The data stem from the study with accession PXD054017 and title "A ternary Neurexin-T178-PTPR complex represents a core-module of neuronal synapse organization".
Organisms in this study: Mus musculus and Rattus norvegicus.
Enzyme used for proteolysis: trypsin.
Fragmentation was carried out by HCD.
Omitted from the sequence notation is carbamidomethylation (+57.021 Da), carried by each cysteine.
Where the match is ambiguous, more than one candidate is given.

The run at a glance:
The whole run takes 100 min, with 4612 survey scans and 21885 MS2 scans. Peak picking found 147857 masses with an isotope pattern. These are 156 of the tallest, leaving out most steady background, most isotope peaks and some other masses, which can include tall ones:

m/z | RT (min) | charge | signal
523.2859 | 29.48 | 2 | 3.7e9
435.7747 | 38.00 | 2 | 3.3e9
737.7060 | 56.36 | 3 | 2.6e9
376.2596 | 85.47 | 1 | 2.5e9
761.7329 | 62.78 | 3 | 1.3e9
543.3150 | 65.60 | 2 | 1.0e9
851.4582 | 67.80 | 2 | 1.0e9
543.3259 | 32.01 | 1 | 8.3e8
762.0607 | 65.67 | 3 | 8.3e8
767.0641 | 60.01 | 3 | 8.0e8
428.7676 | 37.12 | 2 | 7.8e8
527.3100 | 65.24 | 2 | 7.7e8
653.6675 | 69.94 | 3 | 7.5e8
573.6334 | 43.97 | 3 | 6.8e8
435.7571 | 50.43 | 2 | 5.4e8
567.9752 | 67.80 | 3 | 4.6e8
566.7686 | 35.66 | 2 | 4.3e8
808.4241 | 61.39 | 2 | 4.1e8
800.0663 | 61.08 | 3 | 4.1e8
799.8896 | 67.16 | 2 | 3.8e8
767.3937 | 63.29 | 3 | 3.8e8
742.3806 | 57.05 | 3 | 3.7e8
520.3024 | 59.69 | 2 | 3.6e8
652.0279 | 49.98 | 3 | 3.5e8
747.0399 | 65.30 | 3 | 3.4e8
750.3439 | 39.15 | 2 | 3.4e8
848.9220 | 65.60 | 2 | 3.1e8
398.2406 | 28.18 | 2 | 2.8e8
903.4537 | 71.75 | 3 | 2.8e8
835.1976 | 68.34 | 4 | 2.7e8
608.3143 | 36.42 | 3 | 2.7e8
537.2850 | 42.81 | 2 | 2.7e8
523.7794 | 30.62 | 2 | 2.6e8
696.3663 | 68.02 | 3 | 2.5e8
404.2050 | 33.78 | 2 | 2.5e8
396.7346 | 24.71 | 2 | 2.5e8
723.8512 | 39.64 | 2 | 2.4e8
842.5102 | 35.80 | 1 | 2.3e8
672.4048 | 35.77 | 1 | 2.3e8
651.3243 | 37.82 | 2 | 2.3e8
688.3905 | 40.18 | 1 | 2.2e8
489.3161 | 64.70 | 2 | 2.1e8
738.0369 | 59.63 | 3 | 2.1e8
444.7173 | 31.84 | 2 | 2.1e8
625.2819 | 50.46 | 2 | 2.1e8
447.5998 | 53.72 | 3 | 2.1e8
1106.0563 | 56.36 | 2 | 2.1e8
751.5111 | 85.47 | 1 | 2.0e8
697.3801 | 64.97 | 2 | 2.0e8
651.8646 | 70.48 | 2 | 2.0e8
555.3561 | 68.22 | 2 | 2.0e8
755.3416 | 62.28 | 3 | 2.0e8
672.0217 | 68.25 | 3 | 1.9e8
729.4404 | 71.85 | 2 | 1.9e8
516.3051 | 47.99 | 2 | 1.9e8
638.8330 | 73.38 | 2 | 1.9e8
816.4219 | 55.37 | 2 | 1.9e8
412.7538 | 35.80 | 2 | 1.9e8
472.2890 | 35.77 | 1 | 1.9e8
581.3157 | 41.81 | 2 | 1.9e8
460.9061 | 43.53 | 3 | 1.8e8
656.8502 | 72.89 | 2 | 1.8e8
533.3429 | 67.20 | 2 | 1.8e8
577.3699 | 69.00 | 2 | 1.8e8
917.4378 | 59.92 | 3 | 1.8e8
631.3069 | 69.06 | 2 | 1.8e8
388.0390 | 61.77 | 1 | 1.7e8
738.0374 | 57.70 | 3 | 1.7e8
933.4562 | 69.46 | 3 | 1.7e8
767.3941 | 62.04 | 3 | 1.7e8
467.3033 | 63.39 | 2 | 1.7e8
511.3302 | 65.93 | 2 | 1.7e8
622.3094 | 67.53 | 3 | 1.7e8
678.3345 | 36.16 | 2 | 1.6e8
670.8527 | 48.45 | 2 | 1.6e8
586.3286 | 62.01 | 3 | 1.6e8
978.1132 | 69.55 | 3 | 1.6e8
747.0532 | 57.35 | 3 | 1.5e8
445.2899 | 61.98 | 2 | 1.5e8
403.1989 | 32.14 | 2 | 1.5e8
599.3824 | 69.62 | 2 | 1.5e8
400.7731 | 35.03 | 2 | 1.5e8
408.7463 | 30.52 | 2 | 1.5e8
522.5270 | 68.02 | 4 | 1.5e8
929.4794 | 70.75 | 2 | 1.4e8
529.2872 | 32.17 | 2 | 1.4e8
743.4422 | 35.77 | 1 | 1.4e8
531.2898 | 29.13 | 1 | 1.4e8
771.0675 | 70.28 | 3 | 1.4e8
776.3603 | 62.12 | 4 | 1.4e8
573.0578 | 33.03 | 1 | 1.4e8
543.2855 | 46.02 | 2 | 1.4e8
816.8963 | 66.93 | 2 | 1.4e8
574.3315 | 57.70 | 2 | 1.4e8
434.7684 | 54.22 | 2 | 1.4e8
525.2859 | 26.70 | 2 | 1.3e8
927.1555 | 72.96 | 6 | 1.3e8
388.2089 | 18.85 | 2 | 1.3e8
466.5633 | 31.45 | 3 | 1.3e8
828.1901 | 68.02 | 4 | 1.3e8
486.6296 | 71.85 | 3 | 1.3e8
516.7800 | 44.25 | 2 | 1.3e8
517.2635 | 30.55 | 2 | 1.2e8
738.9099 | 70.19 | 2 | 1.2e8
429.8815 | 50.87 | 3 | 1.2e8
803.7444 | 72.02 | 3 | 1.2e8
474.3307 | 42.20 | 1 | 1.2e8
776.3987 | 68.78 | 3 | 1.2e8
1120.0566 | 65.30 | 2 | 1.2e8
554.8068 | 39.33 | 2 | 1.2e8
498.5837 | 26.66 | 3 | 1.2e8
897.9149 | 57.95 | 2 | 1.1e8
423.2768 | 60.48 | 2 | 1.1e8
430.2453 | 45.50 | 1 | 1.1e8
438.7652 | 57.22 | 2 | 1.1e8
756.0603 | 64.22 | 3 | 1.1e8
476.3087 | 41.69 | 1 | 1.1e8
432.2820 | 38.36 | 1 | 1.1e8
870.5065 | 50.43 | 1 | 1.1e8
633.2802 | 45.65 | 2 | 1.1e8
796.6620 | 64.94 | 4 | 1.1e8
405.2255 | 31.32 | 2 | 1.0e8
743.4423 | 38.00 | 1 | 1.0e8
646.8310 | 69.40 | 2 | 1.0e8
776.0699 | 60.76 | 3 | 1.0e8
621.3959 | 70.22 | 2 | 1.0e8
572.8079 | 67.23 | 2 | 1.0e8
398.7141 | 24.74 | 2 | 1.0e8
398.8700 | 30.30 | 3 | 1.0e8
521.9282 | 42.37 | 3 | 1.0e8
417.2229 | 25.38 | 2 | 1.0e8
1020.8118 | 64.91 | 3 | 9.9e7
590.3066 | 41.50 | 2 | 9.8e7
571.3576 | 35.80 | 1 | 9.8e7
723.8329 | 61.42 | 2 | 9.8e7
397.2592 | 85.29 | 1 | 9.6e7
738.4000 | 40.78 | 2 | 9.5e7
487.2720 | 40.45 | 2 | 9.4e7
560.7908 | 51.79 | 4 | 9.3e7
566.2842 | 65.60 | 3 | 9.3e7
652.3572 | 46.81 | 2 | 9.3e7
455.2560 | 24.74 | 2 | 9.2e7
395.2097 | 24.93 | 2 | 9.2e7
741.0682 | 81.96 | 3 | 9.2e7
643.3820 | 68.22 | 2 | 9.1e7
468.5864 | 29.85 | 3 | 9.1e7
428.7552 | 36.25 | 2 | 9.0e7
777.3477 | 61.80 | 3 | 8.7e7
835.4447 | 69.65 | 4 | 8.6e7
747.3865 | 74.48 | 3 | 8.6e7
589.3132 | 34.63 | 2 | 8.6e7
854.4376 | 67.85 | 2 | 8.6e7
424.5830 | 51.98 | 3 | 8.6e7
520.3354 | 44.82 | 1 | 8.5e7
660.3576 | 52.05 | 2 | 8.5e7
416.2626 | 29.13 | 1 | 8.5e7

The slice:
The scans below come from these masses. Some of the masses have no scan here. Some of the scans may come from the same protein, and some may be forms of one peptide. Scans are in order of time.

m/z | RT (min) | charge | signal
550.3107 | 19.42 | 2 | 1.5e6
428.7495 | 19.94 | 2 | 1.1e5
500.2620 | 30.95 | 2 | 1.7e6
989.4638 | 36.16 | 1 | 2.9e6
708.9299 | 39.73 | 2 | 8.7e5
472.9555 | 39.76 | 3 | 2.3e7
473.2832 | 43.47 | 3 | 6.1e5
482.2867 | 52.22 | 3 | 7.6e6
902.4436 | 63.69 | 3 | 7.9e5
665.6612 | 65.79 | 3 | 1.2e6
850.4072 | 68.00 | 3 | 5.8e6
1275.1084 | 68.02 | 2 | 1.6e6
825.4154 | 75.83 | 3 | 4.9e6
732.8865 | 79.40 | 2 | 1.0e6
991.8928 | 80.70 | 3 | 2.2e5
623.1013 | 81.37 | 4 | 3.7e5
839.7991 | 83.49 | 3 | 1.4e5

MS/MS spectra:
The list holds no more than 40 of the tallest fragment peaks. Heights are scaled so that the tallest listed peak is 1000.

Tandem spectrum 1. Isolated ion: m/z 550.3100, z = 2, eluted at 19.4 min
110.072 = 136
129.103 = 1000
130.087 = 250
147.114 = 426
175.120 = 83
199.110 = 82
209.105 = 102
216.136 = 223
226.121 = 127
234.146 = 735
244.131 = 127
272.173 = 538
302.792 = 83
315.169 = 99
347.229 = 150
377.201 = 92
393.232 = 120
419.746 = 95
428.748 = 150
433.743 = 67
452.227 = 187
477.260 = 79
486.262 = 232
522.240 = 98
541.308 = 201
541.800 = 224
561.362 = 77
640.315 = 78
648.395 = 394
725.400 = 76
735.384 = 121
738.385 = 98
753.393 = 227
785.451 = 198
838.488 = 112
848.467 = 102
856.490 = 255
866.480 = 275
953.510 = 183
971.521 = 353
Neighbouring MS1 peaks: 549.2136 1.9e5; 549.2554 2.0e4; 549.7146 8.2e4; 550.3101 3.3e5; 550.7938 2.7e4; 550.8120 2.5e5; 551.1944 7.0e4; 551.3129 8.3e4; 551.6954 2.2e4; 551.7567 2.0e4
Ion assignments:
110.07	imm H
129.10	y1-H2O
130.09	y1-NH3
147.11	y1
209.11	int AH
216.14	a2
226.12	b2-H2O
234.15	y2
244.13	b2
315.17	b3
347.23	y3
377.20	b7^2
393.23	y7^2
419.75	y8-H2O^2
428.75	y8^2
433.74	b8^2
452.23	b4
477.26	b9^2
486.26	y9^2
522.24	b5-NH3
541.31	prec-H2O^2
541.80	prec-NH3^2
561.36	y5
640.32	b6
648.40	y6
725.40	a7
735.38	b7-H2O
753.39	b7
785.45	y7
838.49	y8-H2O
848.47	b8-H2O
856.49	y8
866.48	b8
953.51	b9
971.52	y9
Interpretation: KDAHSTLLSK (confidence 99%)
Source protein: Protein NipSnap homolog 1 (Nipsnap1, O55125, Mus musculus)

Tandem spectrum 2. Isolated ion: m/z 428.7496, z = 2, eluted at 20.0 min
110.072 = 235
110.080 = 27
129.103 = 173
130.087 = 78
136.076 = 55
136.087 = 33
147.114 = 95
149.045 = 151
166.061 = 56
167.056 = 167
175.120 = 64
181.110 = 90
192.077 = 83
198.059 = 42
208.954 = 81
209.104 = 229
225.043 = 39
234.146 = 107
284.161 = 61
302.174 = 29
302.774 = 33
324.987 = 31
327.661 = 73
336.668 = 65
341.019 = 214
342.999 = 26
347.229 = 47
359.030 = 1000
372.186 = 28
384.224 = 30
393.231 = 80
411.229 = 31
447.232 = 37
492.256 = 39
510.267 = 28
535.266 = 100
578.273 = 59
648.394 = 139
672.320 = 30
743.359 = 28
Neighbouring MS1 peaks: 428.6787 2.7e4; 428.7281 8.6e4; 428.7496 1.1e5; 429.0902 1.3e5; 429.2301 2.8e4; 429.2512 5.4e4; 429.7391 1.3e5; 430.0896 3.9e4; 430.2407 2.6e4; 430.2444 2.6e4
Compared with scan 1, this peptide measures about 243.12 Da lighter. Shared peaks include scan 1's y1, y2, y3, y6 and y7^2. Shifted by that mass: that scan's b4 to 209.10 (b2 here), b7 to 510.27 (b5 here).
Ion assignments:
110.07	imm H
129.10	y1-H2O
130.09	y1-NH3
147.11	y1
181.11	a2
209.10	b2
234.15	y2
284.16	int STL-H2O
302.17	int STL
347.23	y3
384.22	y7-H2O^2
393.23	y7^2
492.26	b5-H2O
510.27	b5
648.39	y6
Interpretation: AHSTLLSK (confidence 99%)
Source protein: Protein NipSnap homolog 1 (Nipsnap1, O55125, Mus musculus)

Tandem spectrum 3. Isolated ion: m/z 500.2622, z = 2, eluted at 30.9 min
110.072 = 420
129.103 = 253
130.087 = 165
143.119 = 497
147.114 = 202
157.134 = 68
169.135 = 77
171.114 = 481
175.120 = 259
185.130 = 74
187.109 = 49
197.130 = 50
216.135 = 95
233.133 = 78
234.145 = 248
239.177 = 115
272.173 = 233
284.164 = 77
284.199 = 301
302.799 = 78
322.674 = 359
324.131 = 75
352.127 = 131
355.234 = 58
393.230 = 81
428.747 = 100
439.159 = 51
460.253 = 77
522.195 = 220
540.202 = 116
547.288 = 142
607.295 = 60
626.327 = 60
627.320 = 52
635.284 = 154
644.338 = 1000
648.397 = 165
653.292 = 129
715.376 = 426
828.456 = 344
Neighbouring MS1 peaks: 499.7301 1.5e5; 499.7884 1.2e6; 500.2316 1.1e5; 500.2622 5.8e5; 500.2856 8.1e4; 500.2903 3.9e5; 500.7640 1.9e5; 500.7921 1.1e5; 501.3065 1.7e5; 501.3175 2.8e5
Against scan 1, this peptide measures about 100.10 Da lighter. Recurring here: scan 1's y1, y2, y6, y7^2 and y8^2. Shifted by that mass: scan 1's b4 to 352.13 (b3 here), b7 to 653.29 (b6 here).
Ion assignments:
110.07	imm H
129.10	y1-H2O
130.09	y1-NH3
147.11	y1
216.14	y2-H2O
234.15	y2
324.13	a3
352.13	b3
393.23	y7^2
428.75	y8^2
439.16	b4
522.20	b5-H2O
540.20	b5
635.28	b6-H2O
648.40	y6
653.29	b6
Interpretation: (+27.99)-DAHSTLLSK (confidence 85%)
Source protein: Protein NipSnap homolog 1 (Nipsnap1, O55125, Mus musculus)

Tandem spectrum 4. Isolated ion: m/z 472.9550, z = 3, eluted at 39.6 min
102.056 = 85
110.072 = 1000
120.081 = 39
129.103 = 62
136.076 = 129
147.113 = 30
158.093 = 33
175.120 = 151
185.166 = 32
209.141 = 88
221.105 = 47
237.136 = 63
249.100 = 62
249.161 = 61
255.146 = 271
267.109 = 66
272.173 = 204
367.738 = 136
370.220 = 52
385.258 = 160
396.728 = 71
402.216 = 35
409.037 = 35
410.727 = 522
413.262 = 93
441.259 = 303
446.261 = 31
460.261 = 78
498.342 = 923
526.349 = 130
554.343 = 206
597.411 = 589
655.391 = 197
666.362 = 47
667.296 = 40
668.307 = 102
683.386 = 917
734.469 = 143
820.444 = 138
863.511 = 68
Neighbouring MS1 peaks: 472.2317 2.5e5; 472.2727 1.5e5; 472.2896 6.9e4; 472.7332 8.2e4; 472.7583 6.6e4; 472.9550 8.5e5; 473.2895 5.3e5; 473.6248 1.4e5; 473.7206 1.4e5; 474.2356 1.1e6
Ion assignments:
102.06	imm E
110.07	imm H
158.09	y1-NH3
175.12	y1
209.14	int HV-CO
237.14	int HV
249.10	int EH-H2O
255.15	y2-NH3
267.11	int EH
272.17	y2
367.74	y6^2
370.22	b3
385.26	y3
402.22	b7-NH3^2
410.73	b7^2
413.26	a4
441.26	b4
460.26	b8^2
498.34	y4
526.35	a5
554.34	b5
597.41	y5
655.39	a6
666.36	b6-NH3
683.39	b6
734.47	y6
820.44	b7
863.51	y7
Interpretation: RVNAIEHVIIPR (confidence 99%)
Source protein: V-type proton ATPase subunit D (Atp6v1d, P57746, Mus musculus)

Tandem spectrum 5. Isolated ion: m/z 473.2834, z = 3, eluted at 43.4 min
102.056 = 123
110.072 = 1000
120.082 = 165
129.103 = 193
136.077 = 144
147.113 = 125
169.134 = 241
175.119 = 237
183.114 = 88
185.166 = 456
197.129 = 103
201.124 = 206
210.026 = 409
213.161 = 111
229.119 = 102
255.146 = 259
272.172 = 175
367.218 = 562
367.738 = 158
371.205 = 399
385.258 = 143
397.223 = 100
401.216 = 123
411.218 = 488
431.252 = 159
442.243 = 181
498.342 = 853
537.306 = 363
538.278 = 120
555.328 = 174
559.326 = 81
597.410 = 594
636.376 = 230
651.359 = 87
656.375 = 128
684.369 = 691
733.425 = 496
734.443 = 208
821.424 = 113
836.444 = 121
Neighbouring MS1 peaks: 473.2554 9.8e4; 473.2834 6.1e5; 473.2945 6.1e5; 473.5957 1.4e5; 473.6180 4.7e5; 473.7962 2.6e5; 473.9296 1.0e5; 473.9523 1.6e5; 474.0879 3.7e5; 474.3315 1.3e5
Relative to scan 4, the neutral mass is about 0.99 Da heavier. The peaks in common include scan 4's y1, y2, y3, y4, y5 and y6^2. Shifted by that mass: scan 4's b3 to 371.21, b4 to 442.24, b5 to 555.33, b6 to 684.37, b7 to 821.42.
Ion assignments:
102.06	imm E
110.07	imm H
175.12	y1
185.17	int VI-CO
213.16	int VI
255.15	y2-NH3
272.17	y2
367.74	y6^2
371.21	b3
385.26	y3
411.22	b7^2
442.24	b4
498.34	y4
555.33	b5
597.41	y5
656.38	a6
684.37	b6
821.42	b7
Interpretation: RVN(+0.98)AIEHVIIPR (confidence 98%)
Source protein: V-type proton ATPase subunit D (Atp6v1d, P57746, Mus musculus)

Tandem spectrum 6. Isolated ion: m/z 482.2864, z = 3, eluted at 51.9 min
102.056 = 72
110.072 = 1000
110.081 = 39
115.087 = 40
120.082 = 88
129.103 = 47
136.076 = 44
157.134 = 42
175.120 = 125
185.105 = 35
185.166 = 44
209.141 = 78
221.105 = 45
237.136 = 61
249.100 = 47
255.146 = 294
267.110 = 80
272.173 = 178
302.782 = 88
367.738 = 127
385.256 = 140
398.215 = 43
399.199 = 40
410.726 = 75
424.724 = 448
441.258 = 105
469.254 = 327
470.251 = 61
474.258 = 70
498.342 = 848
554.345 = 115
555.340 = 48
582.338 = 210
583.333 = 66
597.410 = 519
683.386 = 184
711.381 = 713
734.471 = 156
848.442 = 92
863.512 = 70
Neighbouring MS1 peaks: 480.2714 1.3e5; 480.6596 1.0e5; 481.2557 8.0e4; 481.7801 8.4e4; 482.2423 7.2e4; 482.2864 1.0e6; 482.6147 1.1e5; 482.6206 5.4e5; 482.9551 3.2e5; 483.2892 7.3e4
Relative to scan 4, the neutral mass is about 27.99 Da heavier. The peaks in common include that scan's y1, y2, y3, y4, y5, y6, y6^2 and y7. Moved by the same mass: that scan's b3 to 398.22, b4 to 469.25, b5 to 582.34, b6 to 711.38, b7 to 848.44.
Ion assignments:
102.06	imm E
110.07	imm H
175.12	y1
185.11	b1
209.14	int HV-CO
237.14	int HV
249.10	int EH-H2O
255.15	y2-NH3
267.11	int EH
272.17	y2
367.74	y6^2
385.26	y3
398.22	b3
424.72	b7^2
441.26	a4
469.25	b4
474.26	b8^2
498.34	y4
554.35	a5
582.34	b5
597.41	y5
683.39	a6
711.38	b6
734.47	y6
848.44	b7
863.51	y7
Interpretation: (+27.99)-RVNAIEHVIIPR (confidence 75%)
Source protein: V-type proton ATPase subunit D (Atp6v1d, P57746, Mus musculus), if the peptide is right

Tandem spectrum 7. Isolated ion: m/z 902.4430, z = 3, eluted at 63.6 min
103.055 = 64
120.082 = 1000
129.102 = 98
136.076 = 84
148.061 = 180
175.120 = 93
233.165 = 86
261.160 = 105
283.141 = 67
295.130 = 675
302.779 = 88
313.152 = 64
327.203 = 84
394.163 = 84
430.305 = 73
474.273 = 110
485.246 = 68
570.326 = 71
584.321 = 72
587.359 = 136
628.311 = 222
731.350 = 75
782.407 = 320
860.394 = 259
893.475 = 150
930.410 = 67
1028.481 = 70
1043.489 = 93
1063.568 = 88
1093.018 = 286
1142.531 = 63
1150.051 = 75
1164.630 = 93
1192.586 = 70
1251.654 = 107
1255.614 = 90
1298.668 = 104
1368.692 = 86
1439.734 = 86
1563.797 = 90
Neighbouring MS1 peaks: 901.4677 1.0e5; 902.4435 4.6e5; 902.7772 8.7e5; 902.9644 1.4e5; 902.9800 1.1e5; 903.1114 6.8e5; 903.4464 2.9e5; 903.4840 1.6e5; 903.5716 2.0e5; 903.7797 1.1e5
Ion assignments:
120.08	imm F
148.06	y1
233.17	int LF-CO
261.16	int LF
283.14	int PAN
295.13	y2
485.25	b5
584.32	b6
628.31	b12^2
731.35	b7
782.41	y13^2
860.39	b8
1028.48	b10
1093.02	b20^2
1142.53	b11
1255.61	b12
1368.69	b13
1439.73	b14
1563.80	y13
Interpretation: RAAGEVM(+15.99)EPANLLAEEKDEDLLFE (confidence 99%)
Source protein: V-type proton ATPase subunit D (Atp6v1d, P57746, Mus musculus)

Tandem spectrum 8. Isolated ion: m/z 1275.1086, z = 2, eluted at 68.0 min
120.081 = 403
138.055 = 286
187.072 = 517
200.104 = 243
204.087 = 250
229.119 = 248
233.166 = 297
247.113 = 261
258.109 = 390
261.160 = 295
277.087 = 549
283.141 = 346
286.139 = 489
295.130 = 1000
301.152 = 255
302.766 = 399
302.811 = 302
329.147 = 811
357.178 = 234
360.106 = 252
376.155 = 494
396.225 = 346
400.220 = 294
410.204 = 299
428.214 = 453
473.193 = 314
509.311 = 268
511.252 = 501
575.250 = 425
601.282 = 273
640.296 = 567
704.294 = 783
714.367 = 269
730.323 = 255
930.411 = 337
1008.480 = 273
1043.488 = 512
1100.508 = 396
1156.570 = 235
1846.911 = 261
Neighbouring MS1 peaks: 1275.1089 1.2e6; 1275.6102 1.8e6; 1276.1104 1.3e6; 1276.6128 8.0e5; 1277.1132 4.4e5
Relative to scan 7, this peptide measures about 156.10 Da lighter. Recurring here: scan 7's y2. Shifted by that mass: scan 7's b5 to 329.15 (b4 here), b6 to 428.21 (b5 here), b7 to 575.25 (b6 here), b8 to 704.29 (b7 here).
Ion assignments:
120.08	imm F
200.10	b3
258.11	int AGE
283.14	int PAN
286.14	int GEV
295.13	y2
301.15	a4
329.15	b4
357.18	int AGEV
360.11	int DED
376.16	int EVM(+15.99)
396.23	int PANL
400.22	a5
410.20	b5-H2O
428.21	b5
509.31	int PANLL
511.25	b6-CH4SO
575.25	b6
640.30	b7-CH4SO
704.29	b7
1008.48	y8
Interpretation: AAGEVM(+15.99)EPANLLAEEKDEDLLFE (confidence 90%)
Source protein: V-type proton ATPase subunit D (Atp6v1d, P57746, Mus musculus)

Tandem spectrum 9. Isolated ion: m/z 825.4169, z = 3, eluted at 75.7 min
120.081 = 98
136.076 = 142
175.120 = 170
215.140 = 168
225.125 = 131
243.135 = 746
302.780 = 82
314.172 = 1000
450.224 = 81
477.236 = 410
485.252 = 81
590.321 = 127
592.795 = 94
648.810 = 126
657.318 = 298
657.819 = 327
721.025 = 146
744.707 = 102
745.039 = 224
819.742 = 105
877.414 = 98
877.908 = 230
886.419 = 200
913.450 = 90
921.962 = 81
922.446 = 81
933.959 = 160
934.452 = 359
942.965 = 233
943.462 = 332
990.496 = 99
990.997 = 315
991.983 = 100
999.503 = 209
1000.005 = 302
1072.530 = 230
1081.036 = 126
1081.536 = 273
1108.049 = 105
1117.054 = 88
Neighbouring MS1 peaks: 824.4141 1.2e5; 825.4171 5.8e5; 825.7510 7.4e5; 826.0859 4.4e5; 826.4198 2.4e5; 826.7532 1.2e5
Ion assignments:
120.08	imm F
136.08	imm Y
175.12	y1
215.14	a2
225.13	b2-H2O
243.14	b2
314.17	b3
450.22	y6^2
477.24	b4
485.25	y3
590.32	b5
592.80	y8^2
648.81	y9-NH3^2
657.32	y9^2
657.82	y9^2+i
721.03	y16^3
744.71	y17^3
745.04	y17^3+i
819.74	prec-NH3^3
877.41	y13-H2O^2
877.91	y13-NH3^2
886.42	y13^2
921.96	b15-H2O^2
933.96	y14-H2O^2
934.45	y14-NH3^2
942.97	y14^2
943.46	y14^2+i
990.50	y15-H2O^2
991.00	y15-NH3^2
999.50	y15^2
1000.01	y15^2+i
1072.53	y16-NH3^2
1081.04	y16^2
1081.54	y16^2+i
1108.05	y17-NH3^2
Interpretation: (+27.99)-TLAYIITELDEREREEFYR (confidence 90%)
Source protein: V-type proton ATPase subunit D (Atp6v1d, P57746, Mus musculus)

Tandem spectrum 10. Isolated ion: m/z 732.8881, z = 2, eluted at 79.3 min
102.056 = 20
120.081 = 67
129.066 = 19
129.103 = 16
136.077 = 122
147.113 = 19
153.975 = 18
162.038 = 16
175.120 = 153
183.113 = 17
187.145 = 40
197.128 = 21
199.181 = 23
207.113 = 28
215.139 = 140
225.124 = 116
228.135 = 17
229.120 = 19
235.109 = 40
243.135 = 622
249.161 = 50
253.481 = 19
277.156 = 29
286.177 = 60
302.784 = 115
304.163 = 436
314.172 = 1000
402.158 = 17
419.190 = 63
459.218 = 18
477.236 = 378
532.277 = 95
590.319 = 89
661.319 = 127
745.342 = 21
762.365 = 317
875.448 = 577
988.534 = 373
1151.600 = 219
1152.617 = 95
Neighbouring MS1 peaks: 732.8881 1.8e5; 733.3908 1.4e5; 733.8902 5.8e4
Relative to scan 9, the neutral mass is about 1009.47 Da lighter. The peaks in common include scan 9's b2, b3, b4, b5 and y1.
Ion assignments:
102.06	a1
136.08	imm Y
175.12	y1
207.11	int AY-CO
215.14	a2
225.12	b2-H2O
229.12	int LD
235.11	int AY
243.14	b2
249.16	int YI-CO
277.16	int YI
286.18	a3
304.16	y2
314.17	b3
419.19	y3
477.24	b4
532.28	y4
590.32	b5
661.32	y5
745.34	y6-NH3
762.37	y6
875.45	y7
988.53	y8
1151.60	y9
Interpretation: (+27.99)-TLAYIITELDER (confidence 90%)
Source protein: V-type proton ATPase subunit D (Atp6v1d, P57746, Mus musculus)

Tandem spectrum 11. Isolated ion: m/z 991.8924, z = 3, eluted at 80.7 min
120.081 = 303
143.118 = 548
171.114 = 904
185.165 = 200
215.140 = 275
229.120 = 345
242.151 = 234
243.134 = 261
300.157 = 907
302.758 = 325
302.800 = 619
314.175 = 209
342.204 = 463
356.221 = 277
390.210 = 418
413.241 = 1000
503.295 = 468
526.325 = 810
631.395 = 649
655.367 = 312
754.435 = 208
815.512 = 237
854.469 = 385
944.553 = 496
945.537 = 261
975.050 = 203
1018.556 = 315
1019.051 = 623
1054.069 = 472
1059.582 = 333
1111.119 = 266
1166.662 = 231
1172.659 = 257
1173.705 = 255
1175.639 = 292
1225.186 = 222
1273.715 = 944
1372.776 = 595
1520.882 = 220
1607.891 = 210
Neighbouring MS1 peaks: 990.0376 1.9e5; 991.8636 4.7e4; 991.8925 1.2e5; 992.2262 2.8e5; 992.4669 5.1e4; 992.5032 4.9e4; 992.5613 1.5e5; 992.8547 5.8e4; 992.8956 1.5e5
Ion assignments:
120.08	imm F
143.12	a2
171.11	b2
215.14	int TL
229.12	int VE
242.15	int LQ
243.13	int EL
300.16	b3
342.20	int VEL
356.22	int ELL
390.21	y3
413.24	b4
503.30	y4
526.33	b5
631.40	y5
754.44	b7
815.51	y7
854.47	y15^2
944.55	y8
975.05	y17^2
1018.56	y18^2
1019.05	y18^2+i
1054.07	y19^2
1059.58	y9
1172.66	y10
1273.72	y11
1372.78	y12
Interpretation: AVELLVELASLQTSFVTLDEAIKITNR (confidence 99%)
Source protein: V-type proton ATPase subunit D (Atp6v1d, P57746, Mus musculus)

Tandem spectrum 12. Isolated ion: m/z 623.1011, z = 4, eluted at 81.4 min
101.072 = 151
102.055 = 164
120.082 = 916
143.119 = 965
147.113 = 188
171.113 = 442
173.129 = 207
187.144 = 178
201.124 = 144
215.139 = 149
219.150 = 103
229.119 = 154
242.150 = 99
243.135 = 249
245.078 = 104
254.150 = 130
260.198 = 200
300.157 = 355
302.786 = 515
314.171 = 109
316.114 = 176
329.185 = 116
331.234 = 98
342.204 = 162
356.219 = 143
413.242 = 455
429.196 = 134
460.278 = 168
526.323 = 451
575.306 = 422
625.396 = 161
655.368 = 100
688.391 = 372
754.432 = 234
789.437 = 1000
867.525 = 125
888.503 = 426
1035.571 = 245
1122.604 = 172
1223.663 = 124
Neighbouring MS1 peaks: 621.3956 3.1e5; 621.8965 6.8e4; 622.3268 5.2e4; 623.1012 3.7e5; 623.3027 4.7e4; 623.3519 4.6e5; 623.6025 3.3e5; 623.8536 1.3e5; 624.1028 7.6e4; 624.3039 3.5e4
Compared with scan 11, this peptide measures about 484.28 Da lighter. Recurring here: that scan's b2, b3, b4, b5 and b7. Moved by the same mass: scan 11's y5 to 147.11 (y1 here), y7 to 331.23 (y3 here), y8 to 460.28 (y4 here), y9 to 575.31 (y5 here), y10 to 688.39 (y6 here).
Ion assignments:
101.07	imm Q
102.06	imm E
120.08	imm F
143.12	a2
147.11	y1
171.11	b2
173.13	int SL-CO
187.14	int TL-CO
201.12	int SL
215.14	int TL
229.12	int VE
242.15	int LQ
243.14	int EL
245.08	int DE
260.20	y2
300.16	b3
314.17	int ELA
316.11	int DEA
329.19	int SLQ
331.23	y3
342.20	int VEL
356.22	int ELL
413.24	b4
460.28	y4
526.32	b5
575.31	y5
625.40	b6
688.39	y6
754.43	b7
789.44	y7
867.53	b8
888.50	y8
1035.57	y9
1122.60	y10
1223.66	y11
Interpretation: AVELLVELASLQTSFVTLDEAIK (confidence 99%)
Source protein: V-type proton ATPase subunit D (Atp6v1d, P57746, Mus musculus)

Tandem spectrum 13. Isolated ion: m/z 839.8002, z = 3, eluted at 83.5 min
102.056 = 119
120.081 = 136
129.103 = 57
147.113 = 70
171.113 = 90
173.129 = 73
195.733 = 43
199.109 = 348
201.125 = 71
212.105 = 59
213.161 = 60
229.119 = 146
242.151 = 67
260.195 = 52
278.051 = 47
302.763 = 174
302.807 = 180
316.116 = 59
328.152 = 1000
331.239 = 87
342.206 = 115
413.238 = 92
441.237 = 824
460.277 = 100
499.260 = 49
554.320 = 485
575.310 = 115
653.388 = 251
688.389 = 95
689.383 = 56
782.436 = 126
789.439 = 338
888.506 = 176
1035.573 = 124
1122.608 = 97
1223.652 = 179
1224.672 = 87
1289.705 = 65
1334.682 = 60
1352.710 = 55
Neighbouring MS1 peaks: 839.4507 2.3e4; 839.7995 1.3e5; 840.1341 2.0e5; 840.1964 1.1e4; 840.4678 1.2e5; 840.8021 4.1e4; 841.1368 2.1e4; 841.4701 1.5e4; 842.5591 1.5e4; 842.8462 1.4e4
Compared with scan 12, the neutral mass is about 28.00 Da heavier. Shared peaks include that scan's y4, y5, y6, y7, y8, y9, y10 and y11. Moved by the same mass: scan 12's b3 to 328.15, b4 to 441.24, b5 to 554.32, b6 to 653.39, b7 to 782.44.
Ion assignments:
102.06	imm E
120.08	imm F
129.10	y1-H2O
147.11	y1
171.11	a2
173.13	int SL-CO
199.11	b2
201.13	int SL
213.16	int LV
229.12	int VE
242.15	int LQ
260.20	y2
316.12	int DEA
328.15	b3
331.24	y3
342.21	int VEL
413.24	a4
441.24	b4
460.28	y4
554.32	b5
575.31	y5
653.39	b6
688.39	y6
782.44	b7
789.44	y7
888.51	y8
1035.57	y9
1122.61	y10
1223.65	y11
1334.68	y12-NH3
Interpretation: (+27.99)-AVELLVELASLQTSFVTLDEAIK (confidence 90%)
Source protein: V-type proton ATPase subunit D (Atp6v1d, P57746, Mus musculus)

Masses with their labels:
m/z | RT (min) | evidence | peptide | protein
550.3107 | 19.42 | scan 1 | KDAHSTLLSK | Nipsnap1
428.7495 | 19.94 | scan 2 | AHSTLLSK | Nipsnap1
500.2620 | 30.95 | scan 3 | (+27.99)-DAHSTLLSK | Nipsnap1
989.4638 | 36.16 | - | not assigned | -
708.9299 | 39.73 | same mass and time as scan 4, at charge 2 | RVNAIEHVIIPR | Atp6v1d
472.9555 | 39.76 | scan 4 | RVNAIEHVIIPR | Atp6v1d
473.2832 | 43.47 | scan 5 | RVN(+0.98)AIEHVIIPR | Atp6v1d
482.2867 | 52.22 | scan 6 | (+27.99)-RVNAIEHVIIPR (uncertain) | Atp6v1d, if the peptide is right
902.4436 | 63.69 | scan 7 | RAAGEVM(+15.99)EPANLLAEEKDEDLLFE | Atp6v1d
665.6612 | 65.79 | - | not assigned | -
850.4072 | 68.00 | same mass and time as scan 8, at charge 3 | AAGEVM(+15.99)EPANLLAEEKDEDLLFE | Atp6v1d
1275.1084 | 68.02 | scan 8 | AAGEVM(+15.99)EPANLLAEEKDEDLLFE | Atp6v1d
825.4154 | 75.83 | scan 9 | (+27.99)-TLAYIITELDEREREEFYR | Atp6v1d
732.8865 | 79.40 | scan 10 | (+27.99)-TLAYIITELDER | Atp6v1d
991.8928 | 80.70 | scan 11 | AVELLVELASLQTSFVTLDEAIKITNR | Atp6v1d
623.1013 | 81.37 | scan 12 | AVELLVELASLQTSFVTLDEAIK | Atp6v1d
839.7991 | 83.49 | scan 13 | (+27.99)-AVELLVELASLQTSFVTLDEAIK | Atp6v1d

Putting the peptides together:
- Scans 1, 2 and 3: 3 peptides of Protein NipSnap homolog 1 (Nipsnap1, O55125, Mus musculus). These scans cover residues 56-65 of its 284 residues.
- Scans 4, 5, 7, 8, 9, 10, 11, 12 and 13: 7 peptides of V-type proton ATPase subunit D (Atp6v1d, P57746, Mus musculus). These scans cover residues 141-179, 183-201 and 224-247 of its 247 residues. Scan 6 may belong here too.